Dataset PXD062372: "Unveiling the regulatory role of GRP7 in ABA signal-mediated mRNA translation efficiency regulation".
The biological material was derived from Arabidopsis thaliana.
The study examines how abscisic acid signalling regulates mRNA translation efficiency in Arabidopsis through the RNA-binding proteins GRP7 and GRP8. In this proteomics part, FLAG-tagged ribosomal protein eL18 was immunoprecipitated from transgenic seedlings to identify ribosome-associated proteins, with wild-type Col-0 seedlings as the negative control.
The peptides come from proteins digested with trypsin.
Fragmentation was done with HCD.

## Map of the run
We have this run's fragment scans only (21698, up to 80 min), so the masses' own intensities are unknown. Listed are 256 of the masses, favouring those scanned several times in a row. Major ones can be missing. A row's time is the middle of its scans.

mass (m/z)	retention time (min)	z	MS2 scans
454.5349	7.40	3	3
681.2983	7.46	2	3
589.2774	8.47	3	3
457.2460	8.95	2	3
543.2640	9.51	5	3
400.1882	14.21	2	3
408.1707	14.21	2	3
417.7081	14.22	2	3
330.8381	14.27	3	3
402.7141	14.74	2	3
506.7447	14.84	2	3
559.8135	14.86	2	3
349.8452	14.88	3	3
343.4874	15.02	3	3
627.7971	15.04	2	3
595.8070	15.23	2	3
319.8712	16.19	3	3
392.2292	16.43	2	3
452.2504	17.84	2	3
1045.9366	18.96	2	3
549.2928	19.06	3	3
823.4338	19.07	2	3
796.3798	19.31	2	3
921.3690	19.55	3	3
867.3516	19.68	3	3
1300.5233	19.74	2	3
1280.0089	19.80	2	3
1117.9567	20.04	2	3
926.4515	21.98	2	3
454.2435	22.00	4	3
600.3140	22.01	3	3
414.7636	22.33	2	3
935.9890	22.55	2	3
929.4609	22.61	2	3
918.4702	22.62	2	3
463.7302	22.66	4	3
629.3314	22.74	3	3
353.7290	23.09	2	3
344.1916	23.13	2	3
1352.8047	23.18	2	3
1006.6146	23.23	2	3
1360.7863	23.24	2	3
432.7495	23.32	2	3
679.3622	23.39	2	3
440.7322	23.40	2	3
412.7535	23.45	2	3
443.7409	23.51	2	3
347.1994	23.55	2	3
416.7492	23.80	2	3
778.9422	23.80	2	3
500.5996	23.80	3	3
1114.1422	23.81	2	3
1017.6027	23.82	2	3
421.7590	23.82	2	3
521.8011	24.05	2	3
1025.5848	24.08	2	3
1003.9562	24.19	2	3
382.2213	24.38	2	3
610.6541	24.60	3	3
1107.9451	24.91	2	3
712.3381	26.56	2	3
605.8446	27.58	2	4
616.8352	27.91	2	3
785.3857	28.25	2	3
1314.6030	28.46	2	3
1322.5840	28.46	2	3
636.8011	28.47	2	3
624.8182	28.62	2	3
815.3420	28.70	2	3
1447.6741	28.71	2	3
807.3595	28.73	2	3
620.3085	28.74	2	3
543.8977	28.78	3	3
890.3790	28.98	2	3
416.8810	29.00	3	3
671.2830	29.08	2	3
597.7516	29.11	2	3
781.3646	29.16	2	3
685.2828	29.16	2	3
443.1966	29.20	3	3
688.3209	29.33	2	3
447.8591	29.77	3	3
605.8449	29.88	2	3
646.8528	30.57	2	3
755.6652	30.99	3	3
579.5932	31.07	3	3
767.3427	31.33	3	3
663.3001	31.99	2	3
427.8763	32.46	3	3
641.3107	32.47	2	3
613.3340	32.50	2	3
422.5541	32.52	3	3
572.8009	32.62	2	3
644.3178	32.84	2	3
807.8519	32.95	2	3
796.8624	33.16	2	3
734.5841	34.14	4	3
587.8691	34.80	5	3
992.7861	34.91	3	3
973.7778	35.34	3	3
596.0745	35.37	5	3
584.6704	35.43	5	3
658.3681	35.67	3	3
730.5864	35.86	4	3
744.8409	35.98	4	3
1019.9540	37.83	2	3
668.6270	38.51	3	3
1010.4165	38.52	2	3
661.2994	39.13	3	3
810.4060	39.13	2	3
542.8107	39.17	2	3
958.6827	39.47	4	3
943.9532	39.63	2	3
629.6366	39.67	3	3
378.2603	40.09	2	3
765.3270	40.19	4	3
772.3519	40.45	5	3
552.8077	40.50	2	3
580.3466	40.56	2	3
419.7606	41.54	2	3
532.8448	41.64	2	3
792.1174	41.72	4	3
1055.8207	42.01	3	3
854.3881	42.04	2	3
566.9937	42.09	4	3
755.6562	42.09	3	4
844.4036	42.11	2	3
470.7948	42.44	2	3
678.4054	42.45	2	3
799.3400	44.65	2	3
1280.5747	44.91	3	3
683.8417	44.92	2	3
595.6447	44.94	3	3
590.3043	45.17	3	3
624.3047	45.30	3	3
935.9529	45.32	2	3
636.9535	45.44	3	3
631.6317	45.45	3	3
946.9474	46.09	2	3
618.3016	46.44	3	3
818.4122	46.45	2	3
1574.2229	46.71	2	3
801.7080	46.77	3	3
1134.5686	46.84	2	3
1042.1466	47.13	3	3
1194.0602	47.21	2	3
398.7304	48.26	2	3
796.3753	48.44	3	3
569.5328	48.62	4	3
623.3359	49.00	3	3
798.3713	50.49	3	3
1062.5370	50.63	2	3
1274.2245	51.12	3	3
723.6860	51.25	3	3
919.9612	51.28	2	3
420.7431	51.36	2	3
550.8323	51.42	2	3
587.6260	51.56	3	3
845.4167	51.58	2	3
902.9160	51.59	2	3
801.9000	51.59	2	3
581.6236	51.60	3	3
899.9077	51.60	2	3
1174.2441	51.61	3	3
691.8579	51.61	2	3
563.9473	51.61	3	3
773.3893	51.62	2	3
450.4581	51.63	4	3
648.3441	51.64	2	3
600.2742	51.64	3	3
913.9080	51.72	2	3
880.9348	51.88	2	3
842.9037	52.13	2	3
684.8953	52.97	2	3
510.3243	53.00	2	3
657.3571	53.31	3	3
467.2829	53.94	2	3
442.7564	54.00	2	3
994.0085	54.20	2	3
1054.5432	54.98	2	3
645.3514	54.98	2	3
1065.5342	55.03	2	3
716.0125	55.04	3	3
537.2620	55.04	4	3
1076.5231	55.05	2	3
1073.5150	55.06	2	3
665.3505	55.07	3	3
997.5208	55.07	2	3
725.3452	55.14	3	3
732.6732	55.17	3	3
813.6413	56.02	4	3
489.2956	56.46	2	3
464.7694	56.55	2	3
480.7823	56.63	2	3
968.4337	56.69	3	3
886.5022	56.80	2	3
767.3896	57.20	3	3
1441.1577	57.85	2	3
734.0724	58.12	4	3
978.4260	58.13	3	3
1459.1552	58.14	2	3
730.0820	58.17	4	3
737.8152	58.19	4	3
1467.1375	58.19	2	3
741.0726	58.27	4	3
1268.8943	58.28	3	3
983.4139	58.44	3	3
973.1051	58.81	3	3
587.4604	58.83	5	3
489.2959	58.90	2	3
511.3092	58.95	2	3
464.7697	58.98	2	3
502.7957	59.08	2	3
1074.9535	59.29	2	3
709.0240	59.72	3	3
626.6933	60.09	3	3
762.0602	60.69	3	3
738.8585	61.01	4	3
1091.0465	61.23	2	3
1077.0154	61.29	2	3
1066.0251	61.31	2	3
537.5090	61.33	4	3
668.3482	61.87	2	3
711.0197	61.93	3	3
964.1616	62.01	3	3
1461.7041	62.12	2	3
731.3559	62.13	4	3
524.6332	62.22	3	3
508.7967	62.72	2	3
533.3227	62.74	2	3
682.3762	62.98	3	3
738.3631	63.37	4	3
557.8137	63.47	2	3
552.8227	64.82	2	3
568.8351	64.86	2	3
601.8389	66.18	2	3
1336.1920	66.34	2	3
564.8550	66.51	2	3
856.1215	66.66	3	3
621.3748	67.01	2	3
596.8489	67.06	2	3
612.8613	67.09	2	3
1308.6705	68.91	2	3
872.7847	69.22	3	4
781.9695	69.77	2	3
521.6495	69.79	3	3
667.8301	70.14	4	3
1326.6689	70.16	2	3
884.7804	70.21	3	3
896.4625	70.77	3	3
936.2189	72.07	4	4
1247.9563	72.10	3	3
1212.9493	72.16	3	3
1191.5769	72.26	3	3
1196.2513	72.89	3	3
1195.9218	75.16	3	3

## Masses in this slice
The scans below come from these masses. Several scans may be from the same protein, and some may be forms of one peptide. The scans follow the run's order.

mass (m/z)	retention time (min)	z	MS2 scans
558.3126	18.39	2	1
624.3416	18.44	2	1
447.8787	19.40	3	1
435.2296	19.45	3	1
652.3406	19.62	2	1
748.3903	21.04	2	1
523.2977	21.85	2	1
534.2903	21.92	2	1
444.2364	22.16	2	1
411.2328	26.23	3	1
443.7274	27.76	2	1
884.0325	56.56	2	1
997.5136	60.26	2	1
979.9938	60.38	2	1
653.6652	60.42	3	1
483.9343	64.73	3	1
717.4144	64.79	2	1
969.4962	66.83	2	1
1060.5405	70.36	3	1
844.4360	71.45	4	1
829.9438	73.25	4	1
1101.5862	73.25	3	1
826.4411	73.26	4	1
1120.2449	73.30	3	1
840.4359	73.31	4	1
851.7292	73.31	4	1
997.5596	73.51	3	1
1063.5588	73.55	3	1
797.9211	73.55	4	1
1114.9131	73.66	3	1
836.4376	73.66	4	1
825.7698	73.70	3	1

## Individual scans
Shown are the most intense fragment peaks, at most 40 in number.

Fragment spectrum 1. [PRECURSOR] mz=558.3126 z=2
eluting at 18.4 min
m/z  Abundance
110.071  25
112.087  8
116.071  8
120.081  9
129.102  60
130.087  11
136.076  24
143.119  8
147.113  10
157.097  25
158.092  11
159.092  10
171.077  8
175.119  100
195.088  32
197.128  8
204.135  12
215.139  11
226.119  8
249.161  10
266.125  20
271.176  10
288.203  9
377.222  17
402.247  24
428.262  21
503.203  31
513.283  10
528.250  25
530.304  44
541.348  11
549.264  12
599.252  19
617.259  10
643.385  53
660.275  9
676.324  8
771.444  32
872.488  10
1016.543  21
Assignment: VGSTQLQNIR
Probability: 99%
Protein: Large ribosomal subunit protein uL10y (RPP0B, Q42112) (or a close relative)
Identified fragments: 175.119: y1, 129.102: a2, 643.385: y5, 530.304: y4, 771.444: y6, 157.097: b2, 402.247: y3, 1016.543: y9, 158.092: y1-NH3, 872.488: y7, 271.176: y2-NH3, 513.283: y4-NH3, 288.203: y2, 226.119: b3-H2O, 112.087: immonium R-NH3

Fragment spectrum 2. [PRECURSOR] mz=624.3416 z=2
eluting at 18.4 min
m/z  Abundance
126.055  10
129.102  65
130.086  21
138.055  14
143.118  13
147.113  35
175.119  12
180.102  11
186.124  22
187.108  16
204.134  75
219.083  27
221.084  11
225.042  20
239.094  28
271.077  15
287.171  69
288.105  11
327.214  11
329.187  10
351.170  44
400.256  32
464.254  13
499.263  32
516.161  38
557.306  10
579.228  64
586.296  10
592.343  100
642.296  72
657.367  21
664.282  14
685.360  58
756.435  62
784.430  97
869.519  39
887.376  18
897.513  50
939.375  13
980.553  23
Assignment: GLRGDSVVLM(ox)GK
Probability: 99%
Protein: Large ribosomal subunit protein uL10y (RPP0B, Q42112) (or a close relative)
Identified fragments: 592.343: p-CH4SO++, 784.430: b8, 204.134: y2, 287.171: y3-CH4SO, 129.102: y1-H2O, 756.435: a8, 685.360: b7, 897.513: b9, 351.170: y3, 869.519: a9, 147.113: y1, 400.256: y4-CH4SO, 499.263: b5, 980.553: b10-CH4SO, 186.124: y2-H2O, 130.086: y1-NH3, 657.367: a7, 187.108: y2-NH3, 143.118: a2, 464.254: y4, 327.214: b3, 586.296: b6

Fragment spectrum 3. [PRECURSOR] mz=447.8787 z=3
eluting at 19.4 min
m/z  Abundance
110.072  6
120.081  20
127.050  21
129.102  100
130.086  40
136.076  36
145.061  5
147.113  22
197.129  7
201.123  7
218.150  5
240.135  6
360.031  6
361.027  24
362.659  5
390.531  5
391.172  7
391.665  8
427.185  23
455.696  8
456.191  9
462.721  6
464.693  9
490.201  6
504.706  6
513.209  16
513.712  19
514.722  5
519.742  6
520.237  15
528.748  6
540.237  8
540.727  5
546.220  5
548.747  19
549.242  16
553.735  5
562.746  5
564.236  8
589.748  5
Assignment: GDLKEVSEEVAK with a calcium ion in place of two protons (+37.947 Da) (unlocalised)
Probability: 40%
Close rivals: anything else (confidence 60%)
Protein: Large ribosomal subunit protein uL10y (RPP0B, Q42112) (or a close relative), if the peptide is right
Identified fragments: 129.102: y1-H2O, 130.086: y1-NH3, 147.113: y1, 513.712: b9++ 13C, 513.209: b9++, 520.237: y9-NH3++, 456.191: y8-NH3++, 391.665: y7-NH3++, 455.696: y8-H2O++, 391.172: y7-H2O++, 201.123: y2-NH3, 528.748: y9++, 519.742: y9-H2O++, 218.150: y2, 553.735: b10-H2O++, 390.531: y10+++, 562.746: b10++, 145.061: a2, 589.748: b11-NH3++

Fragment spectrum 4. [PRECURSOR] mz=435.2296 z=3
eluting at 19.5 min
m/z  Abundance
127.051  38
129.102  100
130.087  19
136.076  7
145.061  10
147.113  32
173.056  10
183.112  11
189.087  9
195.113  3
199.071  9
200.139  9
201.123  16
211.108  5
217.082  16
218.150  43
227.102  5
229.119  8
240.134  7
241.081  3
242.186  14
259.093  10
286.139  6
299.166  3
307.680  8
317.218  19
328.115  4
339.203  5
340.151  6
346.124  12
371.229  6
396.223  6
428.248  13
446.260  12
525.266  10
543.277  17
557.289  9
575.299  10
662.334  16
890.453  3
Assignment: GDLKEVSEEVAK
Probability: 99%
Protein: Large ribosomal subunit protein uL10y (RPP0B, Q42112) (or a close relative)
Identified fragments: 129.102: y1-H2O, 218.150: y2, 147.113: y1, 130.087: y1-NH3, 317.218: y3, 543.277: b5, 201.123: y2-NH3, 217.082: int SE, 662.334: y6, 242.186: int LK, 428.248: y4-H2O, 446.260: y4, 346.124: int SEE, 173.056: b2, 145.061: a2, 575.299: y5, 259.093: int EE, 525.266: b5-H2O, 557.289: y5-H2O, 199.071: int SE-H2O, 189.087: int SE-CO, 200.139: y2-H2O, 229.119: int DL, 396.223: b4-H2O, 371.229: int LKE, 286.139: b3, 328.115: int SEE-H2O, 890.453: y8, 241.081: int EE-H2O

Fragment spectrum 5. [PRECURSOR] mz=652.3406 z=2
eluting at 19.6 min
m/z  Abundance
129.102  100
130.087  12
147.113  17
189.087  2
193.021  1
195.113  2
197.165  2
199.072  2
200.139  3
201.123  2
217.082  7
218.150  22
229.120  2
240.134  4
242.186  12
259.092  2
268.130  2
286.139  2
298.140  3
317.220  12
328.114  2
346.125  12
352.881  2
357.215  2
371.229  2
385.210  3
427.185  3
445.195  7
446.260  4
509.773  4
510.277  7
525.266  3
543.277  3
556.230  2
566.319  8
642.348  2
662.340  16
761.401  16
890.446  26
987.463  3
Same neutral mass as scan 4, in a different charge state and at about the same time. Recurring here: scan 4's b3, b5, y1, y2, y3, y4, y6 and y8.
Assignment: GDLKEVSEEVAK
Probability: 99%
Protein: Large ribosomal subunit protein uL10y (RPP0B, Q42112) (or a close relative)
Identified fragments: 129.102: y1-H2O, 890.446: y8, 218.150: y2, 147.113: y1, 761.401: y7, 662.340: y6, 242.186: int LK, 346.125: int SEE, 130.087: y1-NH3, 317.220: y3, 566.319: y10++, 217.082: int SE, 445.195: int EVSE, 509.773: y9++, 446.260: y4, 543.277: b5, 525.266: b5-H2O, 987.463: b9, 200.139: y2-H2O, 286.139: b3, 642.348: b6, 259.092: int EE, 189.087: int SE-CO, 328.114: int SEE-H2O, 357.215: int DLK, 371.229: int LKE, 201.123: y2-NH3, 199.072: int SE-H2O, 229.120: int DL, 268.130: b3-H2O

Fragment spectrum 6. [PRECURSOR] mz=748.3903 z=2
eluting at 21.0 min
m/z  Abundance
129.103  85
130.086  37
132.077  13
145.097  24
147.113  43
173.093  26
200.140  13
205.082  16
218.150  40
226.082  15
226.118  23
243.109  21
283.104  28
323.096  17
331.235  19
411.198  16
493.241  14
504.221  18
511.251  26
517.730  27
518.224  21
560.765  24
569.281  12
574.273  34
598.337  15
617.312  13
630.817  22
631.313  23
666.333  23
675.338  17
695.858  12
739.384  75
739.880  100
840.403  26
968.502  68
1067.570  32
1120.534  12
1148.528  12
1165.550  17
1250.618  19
Assignment: QGDKVGSSEAALLAK plus a sodium ion in place of a proton (+21.982 Da), site not determined
Probability: 40%
Close rivals: anything else (confidence 60%)
Protein: Large ribosomal subunit protein uL10y (RPP0B, Q42112) (or a close relative), if the peptide is right
Identified fragments: 739.880: p-NH3++, 129.103: y1-H2O, 739.384: p-H2O++, 968.502: y10, 147.113: y1, 218.150: y2, 130.086: y1-NH3, 574.273: b12-H2O++, 1067.570: y11, 283.104: b3-H2O, 517.730: b11-H2O++, 511.251: b5-NH3, 666.333: b14-H2O++, 631.313: b13-H2O++ 13C, 630.817: b13-H2O++, 518.224: b11-NH3++, 331.235: y3, 1165.550: b12, 675.338: b14++, 411.198: b4-H2O, 598.337: y12++, 200.140: y2-H2O, 1148.528: b12-NH3

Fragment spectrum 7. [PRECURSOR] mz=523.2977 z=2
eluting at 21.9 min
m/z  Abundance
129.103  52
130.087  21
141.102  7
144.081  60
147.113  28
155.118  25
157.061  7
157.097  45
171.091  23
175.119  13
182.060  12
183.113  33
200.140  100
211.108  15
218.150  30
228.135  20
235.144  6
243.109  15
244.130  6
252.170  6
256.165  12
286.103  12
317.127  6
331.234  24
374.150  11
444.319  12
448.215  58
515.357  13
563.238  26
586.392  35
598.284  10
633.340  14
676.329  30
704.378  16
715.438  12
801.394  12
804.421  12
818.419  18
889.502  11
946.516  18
Assignment: VGSSEAALLAK
Probability: 99%
Protein: Large ribosomal subunit protein uL10y (RPP0B, Q42112) (or a close relative)
Identified fragments: 200.140: y2-H2O, 129.103: a2, 157.097: b2, 586.392: y6, 218.150: y2, 147.113: y1, 331.234: y3, 130.087: y1-NH3, 946.516: y10, 515.357: y5, 444.319: y4, 715.438: y7, 256.165: int AAL, 889.502: y9, 244.130: b3

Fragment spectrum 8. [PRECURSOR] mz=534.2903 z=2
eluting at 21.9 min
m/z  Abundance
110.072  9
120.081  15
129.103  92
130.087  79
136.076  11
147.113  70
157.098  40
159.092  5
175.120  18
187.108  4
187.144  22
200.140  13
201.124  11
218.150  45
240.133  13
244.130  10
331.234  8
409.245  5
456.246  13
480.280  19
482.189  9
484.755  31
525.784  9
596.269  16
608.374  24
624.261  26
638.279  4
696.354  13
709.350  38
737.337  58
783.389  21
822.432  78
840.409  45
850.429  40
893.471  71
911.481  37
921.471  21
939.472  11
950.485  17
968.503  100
Relative to scan 7, this peptide measures about 21.99 Da heavier. Recurring here: that scan's b2, b3, y1, y2 and y3. Moved by the same mass: scan 7's y9 to 911.481, y10 to 968.503.
Assignment: VGSSEAALLAK, carrying a sodium ion in place of a proton (+21.982 Da) at an undetermined site
Probability: 90%
Protein: Large ribosomal subunit protein uL10y (RPP0B, Q42112) (or a close relative)
Identified fragments: 968.503: y10, 129.103: a2, 130.087: y1-NH3, 822.432: a9, 893.471: y9-H2O, 147.113: y1, 218.150: y2, 157.098: b2, 850.429: b9, 911.481: y9, 484.755: y10++, 624.261: b7, 921.471: b10, 950.485: y10-H2O, 596.269: a7, 200.140: y2-H2O, 456.246: y9++, 201.124: y2-NH3, 244.130: b3, 482.189: b5, 331.234: y3

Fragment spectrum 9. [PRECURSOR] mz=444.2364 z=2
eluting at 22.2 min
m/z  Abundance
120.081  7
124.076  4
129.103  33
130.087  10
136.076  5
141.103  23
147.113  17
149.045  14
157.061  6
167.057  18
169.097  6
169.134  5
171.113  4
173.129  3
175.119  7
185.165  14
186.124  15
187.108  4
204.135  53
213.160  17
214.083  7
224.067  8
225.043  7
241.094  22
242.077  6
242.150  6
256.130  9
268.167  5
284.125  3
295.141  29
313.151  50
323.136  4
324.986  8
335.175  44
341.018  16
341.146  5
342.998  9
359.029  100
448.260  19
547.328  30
Assignment: GD(-h2o)SVVLMGK
Probability: 45%
Close rivals: GDS(-h2o)VVLMGK (confidence 45%)
Protein: Large ribosomal subunit protein uL10y (RPP0B, Q42112) (or a close relative)
Identified fragments, taking the likeliest candidate: 204.135: y2, 313.151: a4, 335.175: y3, 129.103: y1-H2O, 547.328: y5, 448.260: y4, 147.113: y1, 186.124: y2-H2O, 130.087: y1-NH3, 224.067: b3-H2O, 214.083: a3, 242.077: b3, 341.146: b4, 187.108: y2-NH3, 323.136: b4-H2O, 284.125: int D(-h2o)SV

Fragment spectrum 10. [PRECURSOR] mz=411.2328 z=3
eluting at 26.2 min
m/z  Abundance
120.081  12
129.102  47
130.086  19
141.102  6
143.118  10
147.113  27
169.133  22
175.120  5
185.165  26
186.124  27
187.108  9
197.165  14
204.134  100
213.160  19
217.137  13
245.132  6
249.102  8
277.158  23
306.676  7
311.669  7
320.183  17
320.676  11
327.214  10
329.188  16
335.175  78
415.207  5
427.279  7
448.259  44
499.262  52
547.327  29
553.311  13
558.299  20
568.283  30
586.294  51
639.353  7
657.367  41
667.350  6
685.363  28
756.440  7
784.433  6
Compared with scan 2, this peptide measures about 15.99 Da lighter. Shared peaks include scan 2's b3, b5, b6, b7, b8, y1 and y2. Shifted by that mass: scan 2's y3 to 335.175, y4 to 448.259.
Assignment: GLRGDSVVLMGK
Probability: 99%
Protein: Large ribosomal subunit protein uL10y (RPP0B, Q42112) (or a close relative)
Identified fragments: 204.134: y2, 335.175: y3, 499.262: b5, 586.294: b6, 129.102: y1-H2O, 448.259: y4, 657.367: a7, 568.283: b6-H2O, 547.327: y5, 685.363: b7, 186.124: y2-H2O, 147.113: y1, 185.165: int VL-CO, 558.299: a6, 130.086: y1-NH3, 213.160: int VL, 217.137: int LM-CO, 327.214: b3, 143.118: a2, 187.108: y2-NH3, 756.440: a8, 667.350: b7-H2O, 245.132: int LM, 784.433: b8

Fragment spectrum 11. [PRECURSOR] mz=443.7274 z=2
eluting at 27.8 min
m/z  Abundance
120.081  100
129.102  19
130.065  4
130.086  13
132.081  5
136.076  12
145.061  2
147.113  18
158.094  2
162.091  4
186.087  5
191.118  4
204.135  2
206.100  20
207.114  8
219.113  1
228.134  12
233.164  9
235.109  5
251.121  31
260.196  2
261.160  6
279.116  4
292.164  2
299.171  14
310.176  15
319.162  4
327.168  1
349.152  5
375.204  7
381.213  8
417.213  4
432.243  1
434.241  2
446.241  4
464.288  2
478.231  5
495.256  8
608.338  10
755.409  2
Assignment: MFLNAYK
Probability: 50%
Close rivals: MFINAYK (confidence 50%)
Protein: Large ribosomal subunit protein uL10y (RPP0B, Q42112) (or a close relative)
Identified fragments, taking the likeliest candidate: 120.081: immonium F, 251.121: a2, 129.102: y1-H2O, 147.113: y1, 310.176: y2, 299.171: int LNA, 130.086: y1-NH3, 228.134: int LN, 136.076: immonium Y, 608.338: y5, 233.164: int FL-CO, 381.213: y3, 495.256: y4, 207.114: int AY-CO, 375.204: int FLN, 261.160: int FL, 186.087: int NA, 478.231: y4-NH3, 349.152: int NAY, 235.109: int AY, 279.116: b2, 446.241: int FLNA, 755.409: y6, 158.094: int NA-CO, 292.164: y2-H2O

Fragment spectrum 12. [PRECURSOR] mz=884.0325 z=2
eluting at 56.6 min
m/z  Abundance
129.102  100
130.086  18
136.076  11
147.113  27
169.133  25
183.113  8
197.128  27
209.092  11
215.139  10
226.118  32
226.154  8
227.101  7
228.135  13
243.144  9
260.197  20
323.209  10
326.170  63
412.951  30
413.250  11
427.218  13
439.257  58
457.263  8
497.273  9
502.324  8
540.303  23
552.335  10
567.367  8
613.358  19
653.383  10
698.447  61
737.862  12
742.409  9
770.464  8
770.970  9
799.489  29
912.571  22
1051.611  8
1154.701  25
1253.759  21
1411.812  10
Assignment: INKGTVEIITPVELIK
Probability: 99%
Protein: Large ribosomal subunit protein uL10y (RPP0B, Q42112) (or a close relative)
Identified fragments: 129.102: y1-H2O, 326.170: int PVE, 698.447: y6, 439.257: int PVEL, 799.489: y7, 147.113: y1, 1154.701: y10, 912.571: y8, 1253.759: y11, 260.197: y2, 613.358: b6, 130.086: y1-NH3, 427.218: int TPVE, 228.135: b2, 413.250: b4, 552.335: int PVELI, 742.409: b7, 497.273: b5-NH3, 770.970: y14++ 13C, 770.464: y14++, 502.324: y4, 457.263: int EIIT, 1051.611: b10-H2O

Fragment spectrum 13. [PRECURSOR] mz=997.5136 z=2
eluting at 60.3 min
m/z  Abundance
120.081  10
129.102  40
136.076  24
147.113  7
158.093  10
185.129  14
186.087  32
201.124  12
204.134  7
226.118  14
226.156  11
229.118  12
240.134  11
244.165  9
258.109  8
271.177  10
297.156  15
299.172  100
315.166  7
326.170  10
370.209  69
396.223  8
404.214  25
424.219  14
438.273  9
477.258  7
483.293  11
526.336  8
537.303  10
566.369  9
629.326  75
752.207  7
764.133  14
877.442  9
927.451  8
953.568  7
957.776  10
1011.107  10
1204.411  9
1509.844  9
Assignment: NALAIAVATEYTFPQAE(cam)K
Probability: 40%
Close rivals: anything else (confidence 60%)
Protein: Large ribosomal subunit protein uL10y (RPP0B, Q42112), if the peptide is right
Identified fragments: 299.172: b3, 629.326: y5, 370.209: b4, 129.102: y1-H2O, 186.087: b2, 404.214: y3, 136.076: immonium Y, 297.156: int PQA, 185.129: int AL, 226.118: int PQ, 483.293: b5, 271.177: a3, 120.081: immonium F, 158.093: a2, 537.303: b6-NH3, 877.442: y7, 258.109: int AE(cam), 147.113: y1, 315.166: y2-H2O

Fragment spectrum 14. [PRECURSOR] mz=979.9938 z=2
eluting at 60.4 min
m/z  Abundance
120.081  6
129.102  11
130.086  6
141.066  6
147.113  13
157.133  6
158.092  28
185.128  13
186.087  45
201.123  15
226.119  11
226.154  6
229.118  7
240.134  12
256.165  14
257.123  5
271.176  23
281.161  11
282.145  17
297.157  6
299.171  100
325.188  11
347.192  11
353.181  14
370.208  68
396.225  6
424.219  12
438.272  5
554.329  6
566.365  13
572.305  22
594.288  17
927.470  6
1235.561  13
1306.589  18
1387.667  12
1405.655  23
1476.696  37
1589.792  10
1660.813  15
Assignment: NALAIAVATEYTFPQAEK with a sodium ion in place of a proton (+21.982 Da); the site is not settled
Probability: 90%
Protein: Large ribosomal subunit protein uL10y (RPP0B, Q42112)
Identified fragments: 299.171: b3, 370.208: b4, 186.087: b2, 1476.696: y13, 158.092: a2, 271.176: a3, 1405.655: y12, 572.305: y5, 1306.589: y11, 282.145: b3-NH3, 1660.813: y15, 353.181: b4-NH3, 256.165: int ALA, 185.128: int AL, 147.113: y1, 1235.561: y10, 281.161: b3-H2O, 129.102: y1-H2O, 347.192: y3, 226.119: int PQ, 1589.792: y14, 297.157: int PQA, 120.081: immonium F, 130.086: y1-NH3, 554.329: b6, 157.133: int AL-CO

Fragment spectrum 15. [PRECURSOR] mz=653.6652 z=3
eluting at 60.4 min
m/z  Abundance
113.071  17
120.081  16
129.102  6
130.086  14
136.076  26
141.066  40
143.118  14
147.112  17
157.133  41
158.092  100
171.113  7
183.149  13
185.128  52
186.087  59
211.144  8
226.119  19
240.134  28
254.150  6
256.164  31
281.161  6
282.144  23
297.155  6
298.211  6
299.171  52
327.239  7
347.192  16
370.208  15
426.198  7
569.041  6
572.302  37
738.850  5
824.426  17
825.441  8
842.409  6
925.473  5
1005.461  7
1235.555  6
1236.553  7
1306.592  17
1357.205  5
The same neutral mass and time as scan 14, whose b2, b3, b4, y3, y5, y10 and y11 recur. So it is probably the same peptide, although on its own this scan gives no match.
Assignment: no confident match

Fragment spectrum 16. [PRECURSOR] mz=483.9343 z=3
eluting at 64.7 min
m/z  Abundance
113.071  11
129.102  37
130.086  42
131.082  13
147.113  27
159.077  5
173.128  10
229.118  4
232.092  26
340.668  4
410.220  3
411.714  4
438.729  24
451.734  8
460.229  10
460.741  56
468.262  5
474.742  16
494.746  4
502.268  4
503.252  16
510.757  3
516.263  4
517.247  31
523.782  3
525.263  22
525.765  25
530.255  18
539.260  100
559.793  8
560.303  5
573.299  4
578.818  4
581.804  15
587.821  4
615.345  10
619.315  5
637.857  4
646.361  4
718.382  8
Assignment: no confident match

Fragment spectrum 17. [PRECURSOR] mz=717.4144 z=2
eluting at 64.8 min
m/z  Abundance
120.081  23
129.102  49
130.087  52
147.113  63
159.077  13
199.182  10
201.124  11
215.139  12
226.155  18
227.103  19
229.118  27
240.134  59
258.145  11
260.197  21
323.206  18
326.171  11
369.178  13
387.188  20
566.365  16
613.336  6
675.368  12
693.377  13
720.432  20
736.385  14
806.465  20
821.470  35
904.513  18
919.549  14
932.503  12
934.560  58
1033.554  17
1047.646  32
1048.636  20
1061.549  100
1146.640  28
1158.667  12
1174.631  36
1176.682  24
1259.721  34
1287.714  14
Compared with scan 12, this peptide measures about 333.24 Da lighter. The peaks in common include that scan's y1 and y2. Moved by the same mass: that scan's y10 to 821.470 (y7 here).
Assignment: GTVEIITPVELIK with a sodium ion in place of a proton (+21.982 Da) (unlocalised)
Probability: 90%
Protein: Large ribosomal subunit protein uL10y (RPP0B, Q42112) (or a close relative)
Identified fragments: 1061.549: b10, 147.113: y1, 240.134: b3-H2O, 934.560: y8, 130.087: y1-NH3, 129.102: y1-H2O, 1174.631: b11, 821.470: y7, 1259.721: a12, 1047.646: y9, 1146.640: a11, 229.118: int VE, 1176.682: y10, 260.197: y2, 720.432: y6, 387.188: b4, 1033.554: a10, 1287.714: b12, 369.178: b4-H2O, 159.077: b2, 1158.667: y10-H2O, 215.139: int IT, 258.145: b3, 201.124: int TV

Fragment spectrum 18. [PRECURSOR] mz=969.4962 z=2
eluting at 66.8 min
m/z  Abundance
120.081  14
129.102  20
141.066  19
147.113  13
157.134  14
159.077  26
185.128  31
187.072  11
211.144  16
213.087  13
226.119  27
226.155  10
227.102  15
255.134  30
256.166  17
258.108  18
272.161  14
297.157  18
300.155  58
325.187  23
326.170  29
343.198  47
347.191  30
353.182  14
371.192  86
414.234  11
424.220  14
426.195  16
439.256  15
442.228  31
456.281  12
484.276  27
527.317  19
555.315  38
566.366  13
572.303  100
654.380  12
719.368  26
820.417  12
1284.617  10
Compared with scan 14, this peptide measures about 21.00 Da lighter. Recurring here: scan 14's y1, y3 and y5.
Assignment: N(deam)ALAIAVATEYTFPQAEK
Probability: 99%
Protein: Large ribosomal subunit protein uL10y (RPP0B, Q42112)
Identified fragments: 572.303: y5, 371.192: b4, 300.155: b3, 343.198: a4, 555.315: b6, 185.128: int AL, 347.191: y3, 226.119: int PQ, 484.276: b5, 159.077: a2, 719.368: y6, 129.102: y1-H2O, 527.317: a6, 297.157: int PQA, 256.166: int ALA, 426.195: int PQAE, 272.161: a3, 120.081: immonium F, 353.182: b4-H2O, 157.134: int AL-CO, 147.113: y1, 654.380: b7, 820.417: y7, 456.281: a5, 187.072: b2, 1284.617: y11

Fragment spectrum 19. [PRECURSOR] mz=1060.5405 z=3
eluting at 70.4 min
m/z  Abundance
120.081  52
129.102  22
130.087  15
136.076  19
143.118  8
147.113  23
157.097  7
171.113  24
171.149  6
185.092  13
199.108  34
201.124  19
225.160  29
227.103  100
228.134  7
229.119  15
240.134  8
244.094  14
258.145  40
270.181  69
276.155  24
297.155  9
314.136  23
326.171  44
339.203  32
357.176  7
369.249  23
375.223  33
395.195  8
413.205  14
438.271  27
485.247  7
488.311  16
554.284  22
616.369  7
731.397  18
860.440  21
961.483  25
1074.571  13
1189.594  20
Assignment: GLVVQSVYDNGSVFSPEVLDLTEDQLVEK
Probability: 90%
Protein: Large ribosomal subunit protein uL10y (RPP0B, Q42112) (or a close relative)
Identified fragments: 227.103: int PE, 270.181: b3, 120.081: immonium F, 326.171: int PEV, 258.145: y2-H2O, 199.108: int PE-CO, 375.223: y3, 171.113: b2, 276.155: y2, 147.113: y1, 314.136: int SPE, 369.249: b4, 554.284: int PEVLD, 129.102: y1-H2O, 860.440: y7, 1189.594: y10, 136.076: immonium Y, 201.124: int EV-CO, 731.397: y6, 488.311: y4, 130.087: y1-NH3, 229.119: int EV, 413.205: int SPEV, 244.094: int DQ, 1074.571: y9, 185.092: int SP, 143.118: a2, 616.369: y5, 157.097: int SP-CO, 228.134: int VQ, 357.176: int DQL

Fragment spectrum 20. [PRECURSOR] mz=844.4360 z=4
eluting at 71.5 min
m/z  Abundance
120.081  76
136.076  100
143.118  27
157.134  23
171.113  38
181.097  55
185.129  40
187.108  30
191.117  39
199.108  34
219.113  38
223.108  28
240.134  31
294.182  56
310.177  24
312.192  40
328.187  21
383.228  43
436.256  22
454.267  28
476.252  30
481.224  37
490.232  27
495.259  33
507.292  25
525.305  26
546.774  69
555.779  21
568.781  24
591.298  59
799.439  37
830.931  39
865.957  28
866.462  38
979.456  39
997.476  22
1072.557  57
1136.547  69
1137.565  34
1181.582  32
Assignment: FASGISM(ox)VTSLALAVSYPTLAAAPHM(ox)FINAYK
Probability: 90%
Protein: Large ribosomal subunit protein uL10y (RPP0B, Q42112) (or a close relative)
Identified fragments: 136.076: immonium Y, 120.081: immonium F, 1136.547: y9, 1072.557: y9-CH4SO, 294.182: int PTL-H2O, 383.228: int PTLA, 312.192: int PTL, 830.931: y15++, 191.117: a2, 979.456: b10-H2O, 219.113: b2, 495.259: y4, 1181.582: b12, 240.134: int AAP, 476.252: b5, 454.267: int PTLAA, 525.305: int PTLAAA, 568.781: y9++, 310.177: y2, 997.476: b10

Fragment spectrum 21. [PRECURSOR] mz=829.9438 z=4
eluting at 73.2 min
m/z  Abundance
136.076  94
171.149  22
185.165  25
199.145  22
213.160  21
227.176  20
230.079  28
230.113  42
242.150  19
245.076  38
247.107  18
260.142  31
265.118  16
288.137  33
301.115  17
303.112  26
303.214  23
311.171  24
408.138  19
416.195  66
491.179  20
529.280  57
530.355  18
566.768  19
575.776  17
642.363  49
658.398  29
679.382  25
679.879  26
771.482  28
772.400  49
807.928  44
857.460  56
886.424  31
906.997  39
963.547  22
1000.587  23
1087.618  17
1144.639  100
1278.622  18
Assignment: LC(pam)QLIDEYTQILVVAADNVGSTQLQNIRK
Probability: 35%
Close rivals: IC(pam)QLIDEYTQILVVAADNVGSTQLQNIRK (confidence 35%); anything else (confidence 30%)
Protein: Large ribosomal subunit protein uL10y (RPP0B, Q42112) (or a close relative), if the peptide is right
Identified fragments, taking the likeliest candidate: 1144.639: y10, 136.076: immonium Y, 416.195: b3, 529.280: b4, 857.460: y16++, 642.363: b5, 807.928: y15++, 230.113: int TQ, 906.997: y17++, 245.076: int DE, 288.137: b2, 260.142: a2, 886.424: b7, 658.398: y5, 771.482: y6, 230.079: int DN, 303.112: int C(pam)Q, 679.879: y12++ 13C, 679.382: y12++, 185.165: int LV-CO, 303.214: y2, 1000.587: y8, 199.145: int VV, 171.149: int VV-CO, 963.547: y18++, 213.160: int LV, 227.176: int LI, 242.150: int QL, 408.138: int DEY, 247.107: int YT-H2O, 301.115: int ADN, 1087.618: y9, 265.118: int YT

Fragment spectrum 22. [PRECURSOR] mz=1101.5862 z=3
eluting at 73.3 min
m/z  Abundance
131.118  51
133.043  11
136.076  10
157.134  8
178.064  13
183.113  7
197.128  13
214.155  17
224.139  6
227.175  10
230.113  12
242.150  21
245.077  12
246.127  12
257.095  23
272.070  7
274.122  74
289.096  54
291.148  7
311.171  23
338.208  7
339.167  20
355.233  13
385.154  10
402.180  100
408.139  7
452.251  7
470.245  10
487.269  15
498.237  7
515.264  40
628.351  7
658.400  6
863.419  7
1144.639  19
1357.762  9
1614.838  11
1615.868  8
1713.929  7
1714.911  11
Assignment: LC(cam)QLIDEYTQILVVAADNVGSTQLQNIRK
Probability: 45%
Close rivals: IC(cam)QLIDEYTQILVVAADNVGSTQLQNIRK (confidence 45%)
Protein: Large ribosomal subunit protein uL10y (RPP0B, Q42112) (or a close relative)
Identified fragments, taking the likeliest candidate: 402.180: b3, 274.122: b2, 289.096: int C(cam)Q, 515.264: b4, 242.150: int QL, 1144.639: y10, 214.155: int QL-CO, 487.269: a4, 355.233: int QLI, 246.127: a2, 245.077: int DE, 230.113: int TQ, 1614.838: y15, 133.043: immonium C(cam), 385.154: b3-NH3, 227.175: int LI, 136.076: immonium Y, 1357.762: y12, 408.139: int DEY, 1713.929: y16, 498.237: b4-NH3, 628.351: b5, 658.400: y5

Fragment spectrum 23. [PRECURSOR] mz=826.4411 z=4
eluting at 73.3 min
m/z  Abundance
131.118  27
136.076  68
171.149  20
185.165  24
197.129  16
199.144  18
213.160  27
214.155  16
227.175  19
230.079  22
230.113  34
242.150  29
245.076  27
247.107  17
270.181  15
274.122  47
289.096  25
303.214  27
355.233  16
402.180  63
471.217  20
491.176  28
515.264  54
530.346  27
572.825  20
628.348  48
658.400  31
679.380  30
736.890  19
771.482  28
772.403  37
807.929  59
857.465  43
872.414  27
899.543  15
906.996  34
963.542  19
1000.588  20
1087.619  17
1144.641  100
Assignment: LC(cam)QLIDEYTQILVVAADNVGSTQLQNIRK
Probability: 50%
Close rivals: IC(cam)QLIDEYTQILVVAADNVGSTQLQNIRK (confidence 50%)
Protein: Large ribosomal subunit protein uL10y (RPP0B, Q42112) (or a close relative)
Identified fragments, taking the likeliest candidate: 1144.641: y10, 136.076: immonium Y, 402.180: b3, 807.929: y15++, 515.264: b4, 628.348: b5, 274.122: b2, 857.465: y16++, 906.996: y17++, 230.113: int TQ, 658.400: y5, 679.380: y12++, 242.150: int QL, 771.482: y6, 303.214: y2, 872.414: b7, 245.076: int DE, 213.160: int LV, 289.096: int C(cam)Q, 185.165: int LV-CO, 230.079: int DN, 171.149: int VV-CO, 572.825: y10++, 1000.588: y8, 963.542: y18++, 227.175: int LI, 736.890: y13++, 199.144: int VV, 1087.619: y9, 355.233: int QLI, 214.155: int QL-CO, 270.181: int VVA, 899.543: y7

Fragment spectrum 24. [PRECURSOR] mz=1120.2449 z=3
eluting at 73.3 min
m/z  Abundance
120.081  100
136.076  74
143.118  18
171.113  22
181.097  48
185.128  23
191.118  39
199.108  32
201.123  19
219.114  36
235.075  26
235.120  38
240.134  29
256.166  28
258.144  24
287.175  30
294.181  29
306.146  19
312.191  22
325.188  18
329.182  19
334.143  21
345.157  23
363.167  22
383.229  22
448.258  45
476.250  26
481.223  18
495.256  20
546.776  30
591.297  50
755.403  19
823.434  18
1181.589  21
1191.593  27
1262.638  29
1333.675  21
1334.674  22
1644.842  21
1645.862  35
Relative to scan 20, the neutral mass is about 16.00 Da lighter. Recurring here: scan 20's b2, b5, b12 and y4.
Assignment: FASGISM(ox)VTSLALAVSYPTLAAAPHMFINAYK
Probability: 90%
Protein: Large ribosomal subunit protein uL10y (RPP0B, Q42112) (or a close relative)
Identified fragments: 120.081: immonium F, 136.076: immonium Y, 181.097: int PT-H2O, 448.258: a5, 191.118: a2, 235.120: int PH, 219.114: b2, 199.108: int PT, 294.181: int PTL-H2O, 240.134: int AAP, 1262.638: y11, 256.166: int ALA, 1191.593: y10, 235.075: int SM(ox), 476.250: b5, 258.144: int SGI, 185.128: int LA, 345.157: b4-H2O, 363.167: b4, 312.191: int PTL, 1334.674: y12 13C, 171.113: int GI, 383.229: int PTLA, 1644.842: y15, 1333.675: y12, 334.143: int SM(ox)V, 1181.589: b12, 495.256: y4, 329.182: int ASGI, 755.403: y6, 306.146: b3, 201.123: int IS, 143.118: int GI-CO

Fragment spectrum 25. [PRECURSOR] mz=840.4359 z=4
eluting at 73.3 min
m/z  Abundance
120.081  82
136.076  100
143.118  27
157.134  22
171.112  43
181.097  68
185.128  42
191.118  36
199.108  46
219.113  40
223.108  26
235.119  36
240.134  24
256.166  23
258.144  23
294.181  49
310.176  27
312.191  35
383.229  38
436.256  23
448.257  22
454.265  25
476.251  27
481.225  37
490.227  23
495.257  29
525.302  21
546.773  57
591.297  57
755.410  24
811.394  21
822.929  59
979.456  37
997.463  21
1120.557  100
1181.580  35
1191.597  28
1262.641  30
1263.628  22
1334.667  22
Same neutral mass as scan 24, at another charge and at about the same time. Recurring here: that scan's b2, b5, b12, y4, y6, y10 and y11.
Assignment: FASGISM(ox)VTSLALAVSYPTLAAAPHMFINAYK
Probability: 90%
Protein: Large ribosomal subunit protein uL10y (RPP0B, Q42112) (or a close relative)
Identified fragments: 136.076: immonium Y, 1120.557: y9, 120.081: immonium F, 181.097: int PT-H2O, 822.929: y15++, 294.181: int PTL-H2O, 199.108: int PT, 171.112: int GI, 185.128: int LA, 219.113: b2, 383.229: int PTLA, 979.456: b10-H2O, 235.119: int PH, 191.118: a2, 1181.580: b12, 312.191: int PTL, 1262.641: y11, 495.257: y4, 1191.597: y10, 476.251: b5, 310.176: y2, 143.118: int GI-CO, 454.265: int PTLAA, 755.410: y6, 240.134: int AAP, 258.144: int SGI, 256.166: int ALA, 157.134: int LA-CO, 448.257: a5, 997.463: b10, 525.302: int PTLAAA

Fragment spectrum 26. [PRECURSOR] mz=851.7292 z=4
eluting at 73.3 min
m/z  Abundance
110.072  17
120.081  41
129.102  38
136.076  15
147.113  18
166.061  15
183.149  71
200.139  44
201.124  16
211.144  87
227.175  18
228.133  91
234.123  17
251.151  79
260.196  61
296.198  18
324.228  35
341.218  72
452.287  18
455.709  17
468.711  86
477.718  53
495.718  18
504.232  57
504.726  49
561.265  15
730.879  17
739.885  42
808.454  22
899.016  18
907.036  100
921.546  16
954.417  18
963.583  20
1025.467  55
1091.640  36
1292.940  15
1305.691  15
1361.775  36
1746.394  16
Assignment: IHSENTGNTAILNLLPLLQGNVGLIFTKGDLK
Probability: 90%
Protein: Large ribosomal subunit protein uL10y (RPP0B, Q42112)
Identified fragments: 907.036: y17++, 228.133: int LN, 211.144: int LP, 468.711: b9-H2O++, 251.151: b2, 341.218: int ILN, 183.149: int LP-CO, 260.196: y2, 504.232: b10-H2O++, 1025.467: b10, 477.718: b9++, 504.726: b10-NH3++, 200.139: int LN-CO, 739.885: b14++, 120.081: immonium F, 129.102: y1-H2O, 1091.640: y10, 1361.775: y13, 324.228: int LLP, 808.454: y7, 963.583: y18++, 147.113: y1, 452.287: int PLLQ, 954.417: b9, 227.175: int IL, 110.072: immonium H, 730.879: b14-H2O++, 921.546: y8, 561.265: b11-NH3++

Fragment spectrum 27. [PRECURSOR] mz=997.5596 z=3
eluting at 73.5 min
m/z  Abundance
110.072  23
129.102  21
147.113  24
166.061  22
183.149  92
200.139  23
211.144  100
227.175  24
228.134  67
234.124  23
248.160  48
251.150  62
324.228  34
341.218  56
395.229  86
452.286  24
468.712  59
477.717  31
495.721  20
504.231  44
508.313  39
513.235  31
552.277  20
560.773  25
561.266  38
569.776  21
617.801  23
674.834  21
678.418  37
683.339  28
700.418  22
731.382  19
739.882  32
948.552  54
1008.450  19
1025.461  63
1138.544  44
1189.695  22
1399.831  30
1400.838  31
Relative to scan 26, this peptide measures about 413.23 Da lighter. Shared peaks include that scan's b2, b9++, b10, b14++ and y1. Shifted by that mass, divided by the ion's charge: that scan's y7 to 395.229 (y3 here), y8 to 508.313 (y4 here), y10 to 678.418 (y6 here), y13 to 948.552 (y9 here), y17++ to 700.418 (y13++ here).
Assignment: IHSENTGNTAILNLLPLLQGNVGLIFTK
Probability: 99%
Protein: Large ribosomal subunit protein uL10y (RPP0B, Q42112)
Identified fragments: 211.144: int LP, 183.149: int LP-CO, 395.229: y3, 228.134: int LN, 1025.461: b10, 251.150: b2, 468.712: b9-H2O++, 341.218: int ILN, 948.552: y9, 248.160: y2, 504.231: b10-H2O++, 1138.544: b11, 508.313: y4, 561.266: b11-NH3++, 678.418: y6, 324.228: int LLP, 739.882: b14++, 477.717: b9++, 513.235: b10++, 1400.838: y13 13C, 1399.831: y13, 683.339: b13++, 560.773: b11-H2O++, 227.175: int IL, 452.286: int PLLQ, 147.113: y1, 110.072: immonium H, 200.139: int LN-CO, 617.801: b12-NH3++, 1189.695: y11, 700.418: y13++, 129.102: y1-H2O, 674.834: b13-NH3++, 569.776: b11++

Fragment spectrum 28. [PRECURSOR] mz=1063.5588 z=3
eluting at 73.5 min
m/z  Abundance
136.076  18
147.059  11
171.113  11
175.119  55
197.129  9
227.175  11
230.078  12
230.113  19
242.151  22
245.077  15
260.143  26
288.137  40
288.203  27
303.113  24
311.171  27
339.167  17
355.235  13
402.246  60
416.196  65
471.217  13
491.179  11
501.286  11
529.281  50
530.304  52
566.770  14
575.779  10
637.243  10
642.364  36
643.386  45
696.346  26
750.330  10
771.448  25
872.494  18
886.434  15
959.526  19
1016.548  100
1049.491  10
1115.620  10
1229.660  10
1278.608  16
Assignment: LC(pam)QLIDEYTQILVVAADNVGSTQLQNIR
Probability: 35%
Close rivals: IC(pam)QLIDEYTQILVVAADNVGSTQLQNIR (confidence 35%); anything else (confidence 30%)
Protein: Large ribosomal subunit protein uL10y (RPP0B, Q42112) (or a close relative), if the peptide is right
Identified fragments, taking the likeliest candidate: 1016.548: y9, 416.196: b3, 402.246: y3, 175.119: y1, 530.304: y4, 529.281: b4, 643.386: y5, 288.137: b2, 642.364: b5, 288.203: y2, 260.143: a2, 771.448: y6, 303.113: int C(pam)Q, 242.151: int QL, 959.526: y8, 230.113: int TQ, 136.076: immonium Y, 872.494: y7, 1278.608: b10, 886.434: b7, 245.077: int DE, 355.235: int QLI, 230.078: int DN, 227.175: int LI, 501.286: a4, 171.113: int VA, 1115.620: y10, 1229.660: y11, 1049.491: b8

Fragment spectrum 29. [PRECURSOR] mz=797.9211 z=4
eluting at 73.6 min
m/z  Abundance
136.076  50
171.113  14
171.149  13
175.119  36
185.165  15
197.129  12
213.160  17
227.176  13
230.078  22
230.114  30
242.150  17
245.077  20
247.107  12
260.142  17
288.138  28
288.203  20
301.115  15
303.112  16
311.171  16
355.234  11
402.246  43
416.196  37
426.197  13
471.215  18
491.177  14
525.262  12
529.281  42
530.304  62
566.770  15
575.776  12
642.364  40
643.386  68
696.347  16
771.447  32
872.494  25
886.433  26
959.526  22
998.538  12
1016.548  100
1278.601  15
Assignment: LC(pam)QLIDEYTQILVVAADNVGSTQLQNIR
Probability: 35%
Close rivals: IC(pam)QLIDEYTQILVVAADNVGSTQLQNIR (confidence 35%); anything else (confidence 30%)
Protein: Large ribosomal subunit protein uL10y (RPP0B, Q42112) (or a close relative), if the peptide is right
Identified fragments, taking the likeliest candidate: 1016.548: y9, 643.386: y5, 530.304: y4, 136.076: immonium Y, 402.246: y3, 529.281: b4, 642.364: b5, 416.196: b3, 175.119: y1, 771.447: y6, 230.114: int TQ, 288.138: b2, 886.433: b7, 872.494: y7, 230.078: int DN, 959.526: y8, 288.203: y2, 245.077: int DE, 213.160: int LV, 242.150: int QL, 260.142: a2, 303.112: int C(pam)Q, 301.115: int ADN, 1278.601: b10, 185.165: int LV-CO, 171.113: int VA, 227.176: int LI, 998.538: y9-H2O, 355.234: int QLI

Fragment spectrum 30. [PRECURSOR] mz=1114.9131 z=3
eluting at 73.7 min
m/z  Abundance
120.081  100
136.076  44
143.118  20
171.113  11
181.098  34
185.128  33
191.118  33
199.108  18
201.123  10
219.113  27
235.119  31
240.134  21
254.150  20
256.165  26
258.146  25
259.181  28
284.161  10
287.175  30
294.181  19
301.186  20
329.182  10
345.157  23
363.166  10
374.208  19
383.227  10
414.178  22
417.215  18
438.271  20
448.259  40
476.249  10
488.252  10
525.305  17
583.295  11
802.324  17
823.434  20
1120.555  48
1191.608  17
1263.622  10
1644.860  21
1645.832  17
Against scan 24, the neutral mass is about 16.00 Da lighter. Recurring here: that scan's b2, b4, b5, y10 and y15.
Assignment: FASGISMVTSLALAVSYPTLAAAPHMFINAYK
Probability: 60%
Close rivals: anything else (confidence 40%)
Protein: Large ribosomal subunit protein uL10y (RPP0B, Q42112) (or a close relative), if the peptide is right
Identified fragments: 120.081: immonium F, 1120.555: y9, 136.076: immonium Y, 191.118: a2, 219.113: b2, 256.165: int ALA, 258.146: int SGI, 345.157: b4-H2O, 240.134: int AAP, 1644.860: y15, 1191.608: y10, 525.305: int PTLAAA, 363.166: b4, 476.249: b5, 329.182: int ASGI, 383.227: int PTLA

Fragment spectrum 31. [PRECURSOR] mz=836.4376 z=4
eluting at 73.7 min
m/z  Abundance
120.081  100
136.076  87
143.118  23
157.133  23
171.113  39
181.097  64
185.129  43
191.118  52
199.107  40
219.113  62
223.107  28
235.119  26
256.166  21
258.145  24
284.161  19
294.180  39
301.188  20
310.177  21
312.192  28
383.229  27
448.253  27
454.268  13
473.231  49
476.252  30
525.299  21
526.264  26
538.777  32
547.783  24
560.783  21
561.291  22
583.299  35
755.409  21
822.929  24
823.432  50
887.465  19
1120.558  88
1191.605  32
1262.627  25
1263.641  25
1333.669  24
Relative to scan 24, this peptide measures about 15.99 Da lighter. Recurring here: that scan's b2, b5, y6, y10, y11 and y12.
Assignment: FASGISMVTSLALAVSYPTLAAAPHMFINAYK
Probability: 90%
Protein: Large ribosomal subunit protein uL10y (RPP0B, Q42112) (or a close relative)
Identified fragments: 120.081: immonium F, 1120.558: y9, 136.076: immonium Y, 181.097: int PT-H2O, 219.113: b2, 191.118: a2, 185.129: int LA, 199.107: int PT, 171.113: int GI, 294.180: int PTL-H2O, 1191.605: y10, 476.252: b5, 312.192: int PTL, 383.229: int PTLA, 448.253: a5, 235.119: int PH, 1263.641: y11 13C, 1262.627: y11, 822.929: y15++, 1333.669: y12, 258.145: int SGI, 143.118: int GI-CO, 157.133: int LA-CO, 525.299: int PTLAAA, 256.166: int ALA, 755.409: y6, 310.177: y2, 560.783: y9++, 454.268: int PTLAA

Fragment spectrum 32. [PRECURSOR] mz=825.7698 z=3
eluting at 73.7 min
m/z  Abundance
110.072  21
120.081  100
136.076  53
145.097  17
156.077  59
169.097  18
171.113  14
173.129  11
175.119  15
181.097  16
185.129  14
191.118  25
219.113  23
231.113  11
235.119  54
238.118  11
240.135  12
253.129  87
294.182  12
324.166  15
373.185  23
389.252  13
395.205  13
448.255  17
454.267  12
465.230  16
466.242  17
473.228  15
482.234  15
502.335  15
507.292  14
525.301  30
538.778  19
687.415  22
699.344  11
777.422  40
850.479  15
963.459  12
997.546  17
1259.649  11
Compared with scan 31, the neutral mass is about 867.43 Da lighter. Shared peaks include that scan's b2. Shifted by that mass: scan 31's y9 to 253.129 (y2 here), y10 to 324.166 (y3 here), y12 to 466.242 (y5 here).
Assignment: FASGISMVTSLALAVSYPTLAAAPH
Probability: 90%
Protein: Large ribosomal subunit protein uL10y (RPP0B, Q42112) (or a close relative)
Identified fragments: 120.081: immonium F, 253.129: y2, 156.077: y1, 235.119: y2-H2O, 136.076: immonium Y, 777.422: y8, 525.301: int PTLAAA, 191.118: a2, 219.113: b2, 110.072: immonium H, 169.097: int AP, 466.242: y5, 324.166: y3, 185.129: int LA, 171.113: int GI, 395.205: y4, 240.135: int AAP, 454.267: int PTLAA, 963.459: b10-H2O

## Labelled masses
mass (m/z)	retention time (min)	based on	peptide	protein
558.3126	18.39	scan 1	VGSTQLQNIR	RPP0B (or a close relative)
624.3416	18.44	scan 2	GLRGDSVVLM(ox)GK	RPP0B (or a close relative)
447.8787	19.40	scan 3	GDLKEVSEEVAK + a calcium ion in place of two protons (+37.947 Da) (site open) (only a guess)	RPP0B (or a close relative), if the peptide is right
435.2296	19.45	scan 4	GDLKEVSEEVAK	RPP0B (or a close relative)
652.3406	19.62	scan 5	GDLKEVSEEVAK	RPP0B (or a close relative)
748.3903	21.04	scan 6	QGDKVGSSEAALLAK plus a sodium ion in place of a proton (+21.982 Da), site not determined (only a guess)	RPP0B (or a close relative), if the peptide is right
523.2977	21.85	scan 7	VGSSEAALLAK	RPP0B (or a close relative)
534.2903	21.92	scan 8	VGSSEAALLAK with a sodium ion in place of a proton (+21.982 Da) (unlocalised)	RPP0B (or a close relative)
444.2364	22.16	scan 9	GD(-h2o)SVVLMGK (site uncertain)	RPP0B (or a close relative)
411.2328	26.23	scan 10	GLRGDSVVLMGK	RPP0B (or a close relative)
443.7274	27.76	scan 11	MFLNAYK (I or L uncertain)	RPP0B (or a close relative)
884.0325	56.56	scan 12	INKGTVEIITPVELIK	RPP0B (or a close relative)
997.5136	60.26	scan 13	NALAIAVATEYTFPQAE(cam)K (only a guess)	RPP0B, if the peptide is right
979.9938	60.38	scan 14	NALAIAVATEYTFPQAEK with a sodium ion in place of a proton (+21.982 Da) (unlocalised)	RPP0B
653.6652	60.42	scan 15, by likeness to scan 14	NALAIAVATEYTFPQAEK with a sodium ion in place of a proton (+21.982 Da) (unlocalised)	RPP0B
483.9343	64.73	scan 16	unassigned	-
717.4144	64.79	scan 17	GTVEIITPVELIK with a sodium ion in place of a proton (+21.982 Da); the site is not settled	RPP0B (or a close relative)
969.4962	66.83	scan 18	N(deam)ALAIAVATEYTFPQAEK	RPP0B
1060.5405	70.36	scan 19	GLVVQSVYDNGSVFSPEVLDLTEDQLVEK	RPP0B (or a close relative)
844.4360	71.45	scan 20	FASGISM(ox)VTSLALAVSYPTLAAAPHM(ox)FINAYK	RPP0B (or a close relative)
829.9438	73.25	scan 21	LC(pam)QLIDEYTQILVVAADNVGSTQLQNIRK (only a guess)	RPP0B (or a close relative), if the peptide is right
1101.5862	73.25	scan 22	LC(cam)QLIDEYTQILVVAADNVGSTQLQNIRK (I or L uncertain)	RPP0B (or a close relative)
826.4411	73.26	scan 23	LC(cam)QLIDEYTQILVVAADNVGSTQLQNIRK (I or L uncertain)	RPP0B (or a close relative)
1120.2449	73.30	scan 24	FASGISM(ox)VTSLALAVSYPTLAAAPHMFINAYK	RPP0B (or a close relative)
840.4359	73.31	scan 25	FASGISM(ox)VTSLALAVSYPTLAAAPHMFINAYK	RPP0B (or a close relative)
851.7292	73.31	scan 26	IHSENTGNTAILNLLPLLQGNVGLIFTKGDLK	RPP0B
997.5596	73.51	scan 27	IHSENTGNTAILNLLPLLQGNVGLIFTK	RPP0B
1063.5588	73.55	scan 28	LC(pam)QLIDEYTQILVVAADNVGSTQLQNIR (only a guess)	RPP0B (or a close relative), if the peptide is right
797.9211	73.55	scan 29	LC(pam)QLIDEYTQILVVAADNVGSTQLQNIR (only a guess)	RPP0B (or a close relative), if the peptide is right
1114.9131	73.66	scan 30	FASGISMVTSLALAVSYPTLAAAPHMFINAYK (uncertain)	RPP0B (or a close relative), if the peptide is right
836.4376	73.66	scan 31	FASGISMVTSLALAVSYPTLAAAPHMFINAYK	RPP0B (or a close relative)
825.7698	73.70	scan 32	FASGISMVTSLALAVSYPTLAAAPH	RPP0B (or a close relative)

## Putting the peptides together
- Scans 1, 2, 4, 5, 7, 8, 9, 10, 11, 12, 14, 17, 18, 19, 20, 22, 23, 24, 25, 26, 27, 31 and 32: 15 peptides of Large ribosomal subunit protein uL10y (RPP0B, Q42112). These scans cover residues 17-57, 67-106, 149-164, 169-179 and 188-266 of its 320 residues. 12 of the peptides could also come from a close relative. Scans 3, 6, 13, 21, 28, 29 and 30 may belong here too.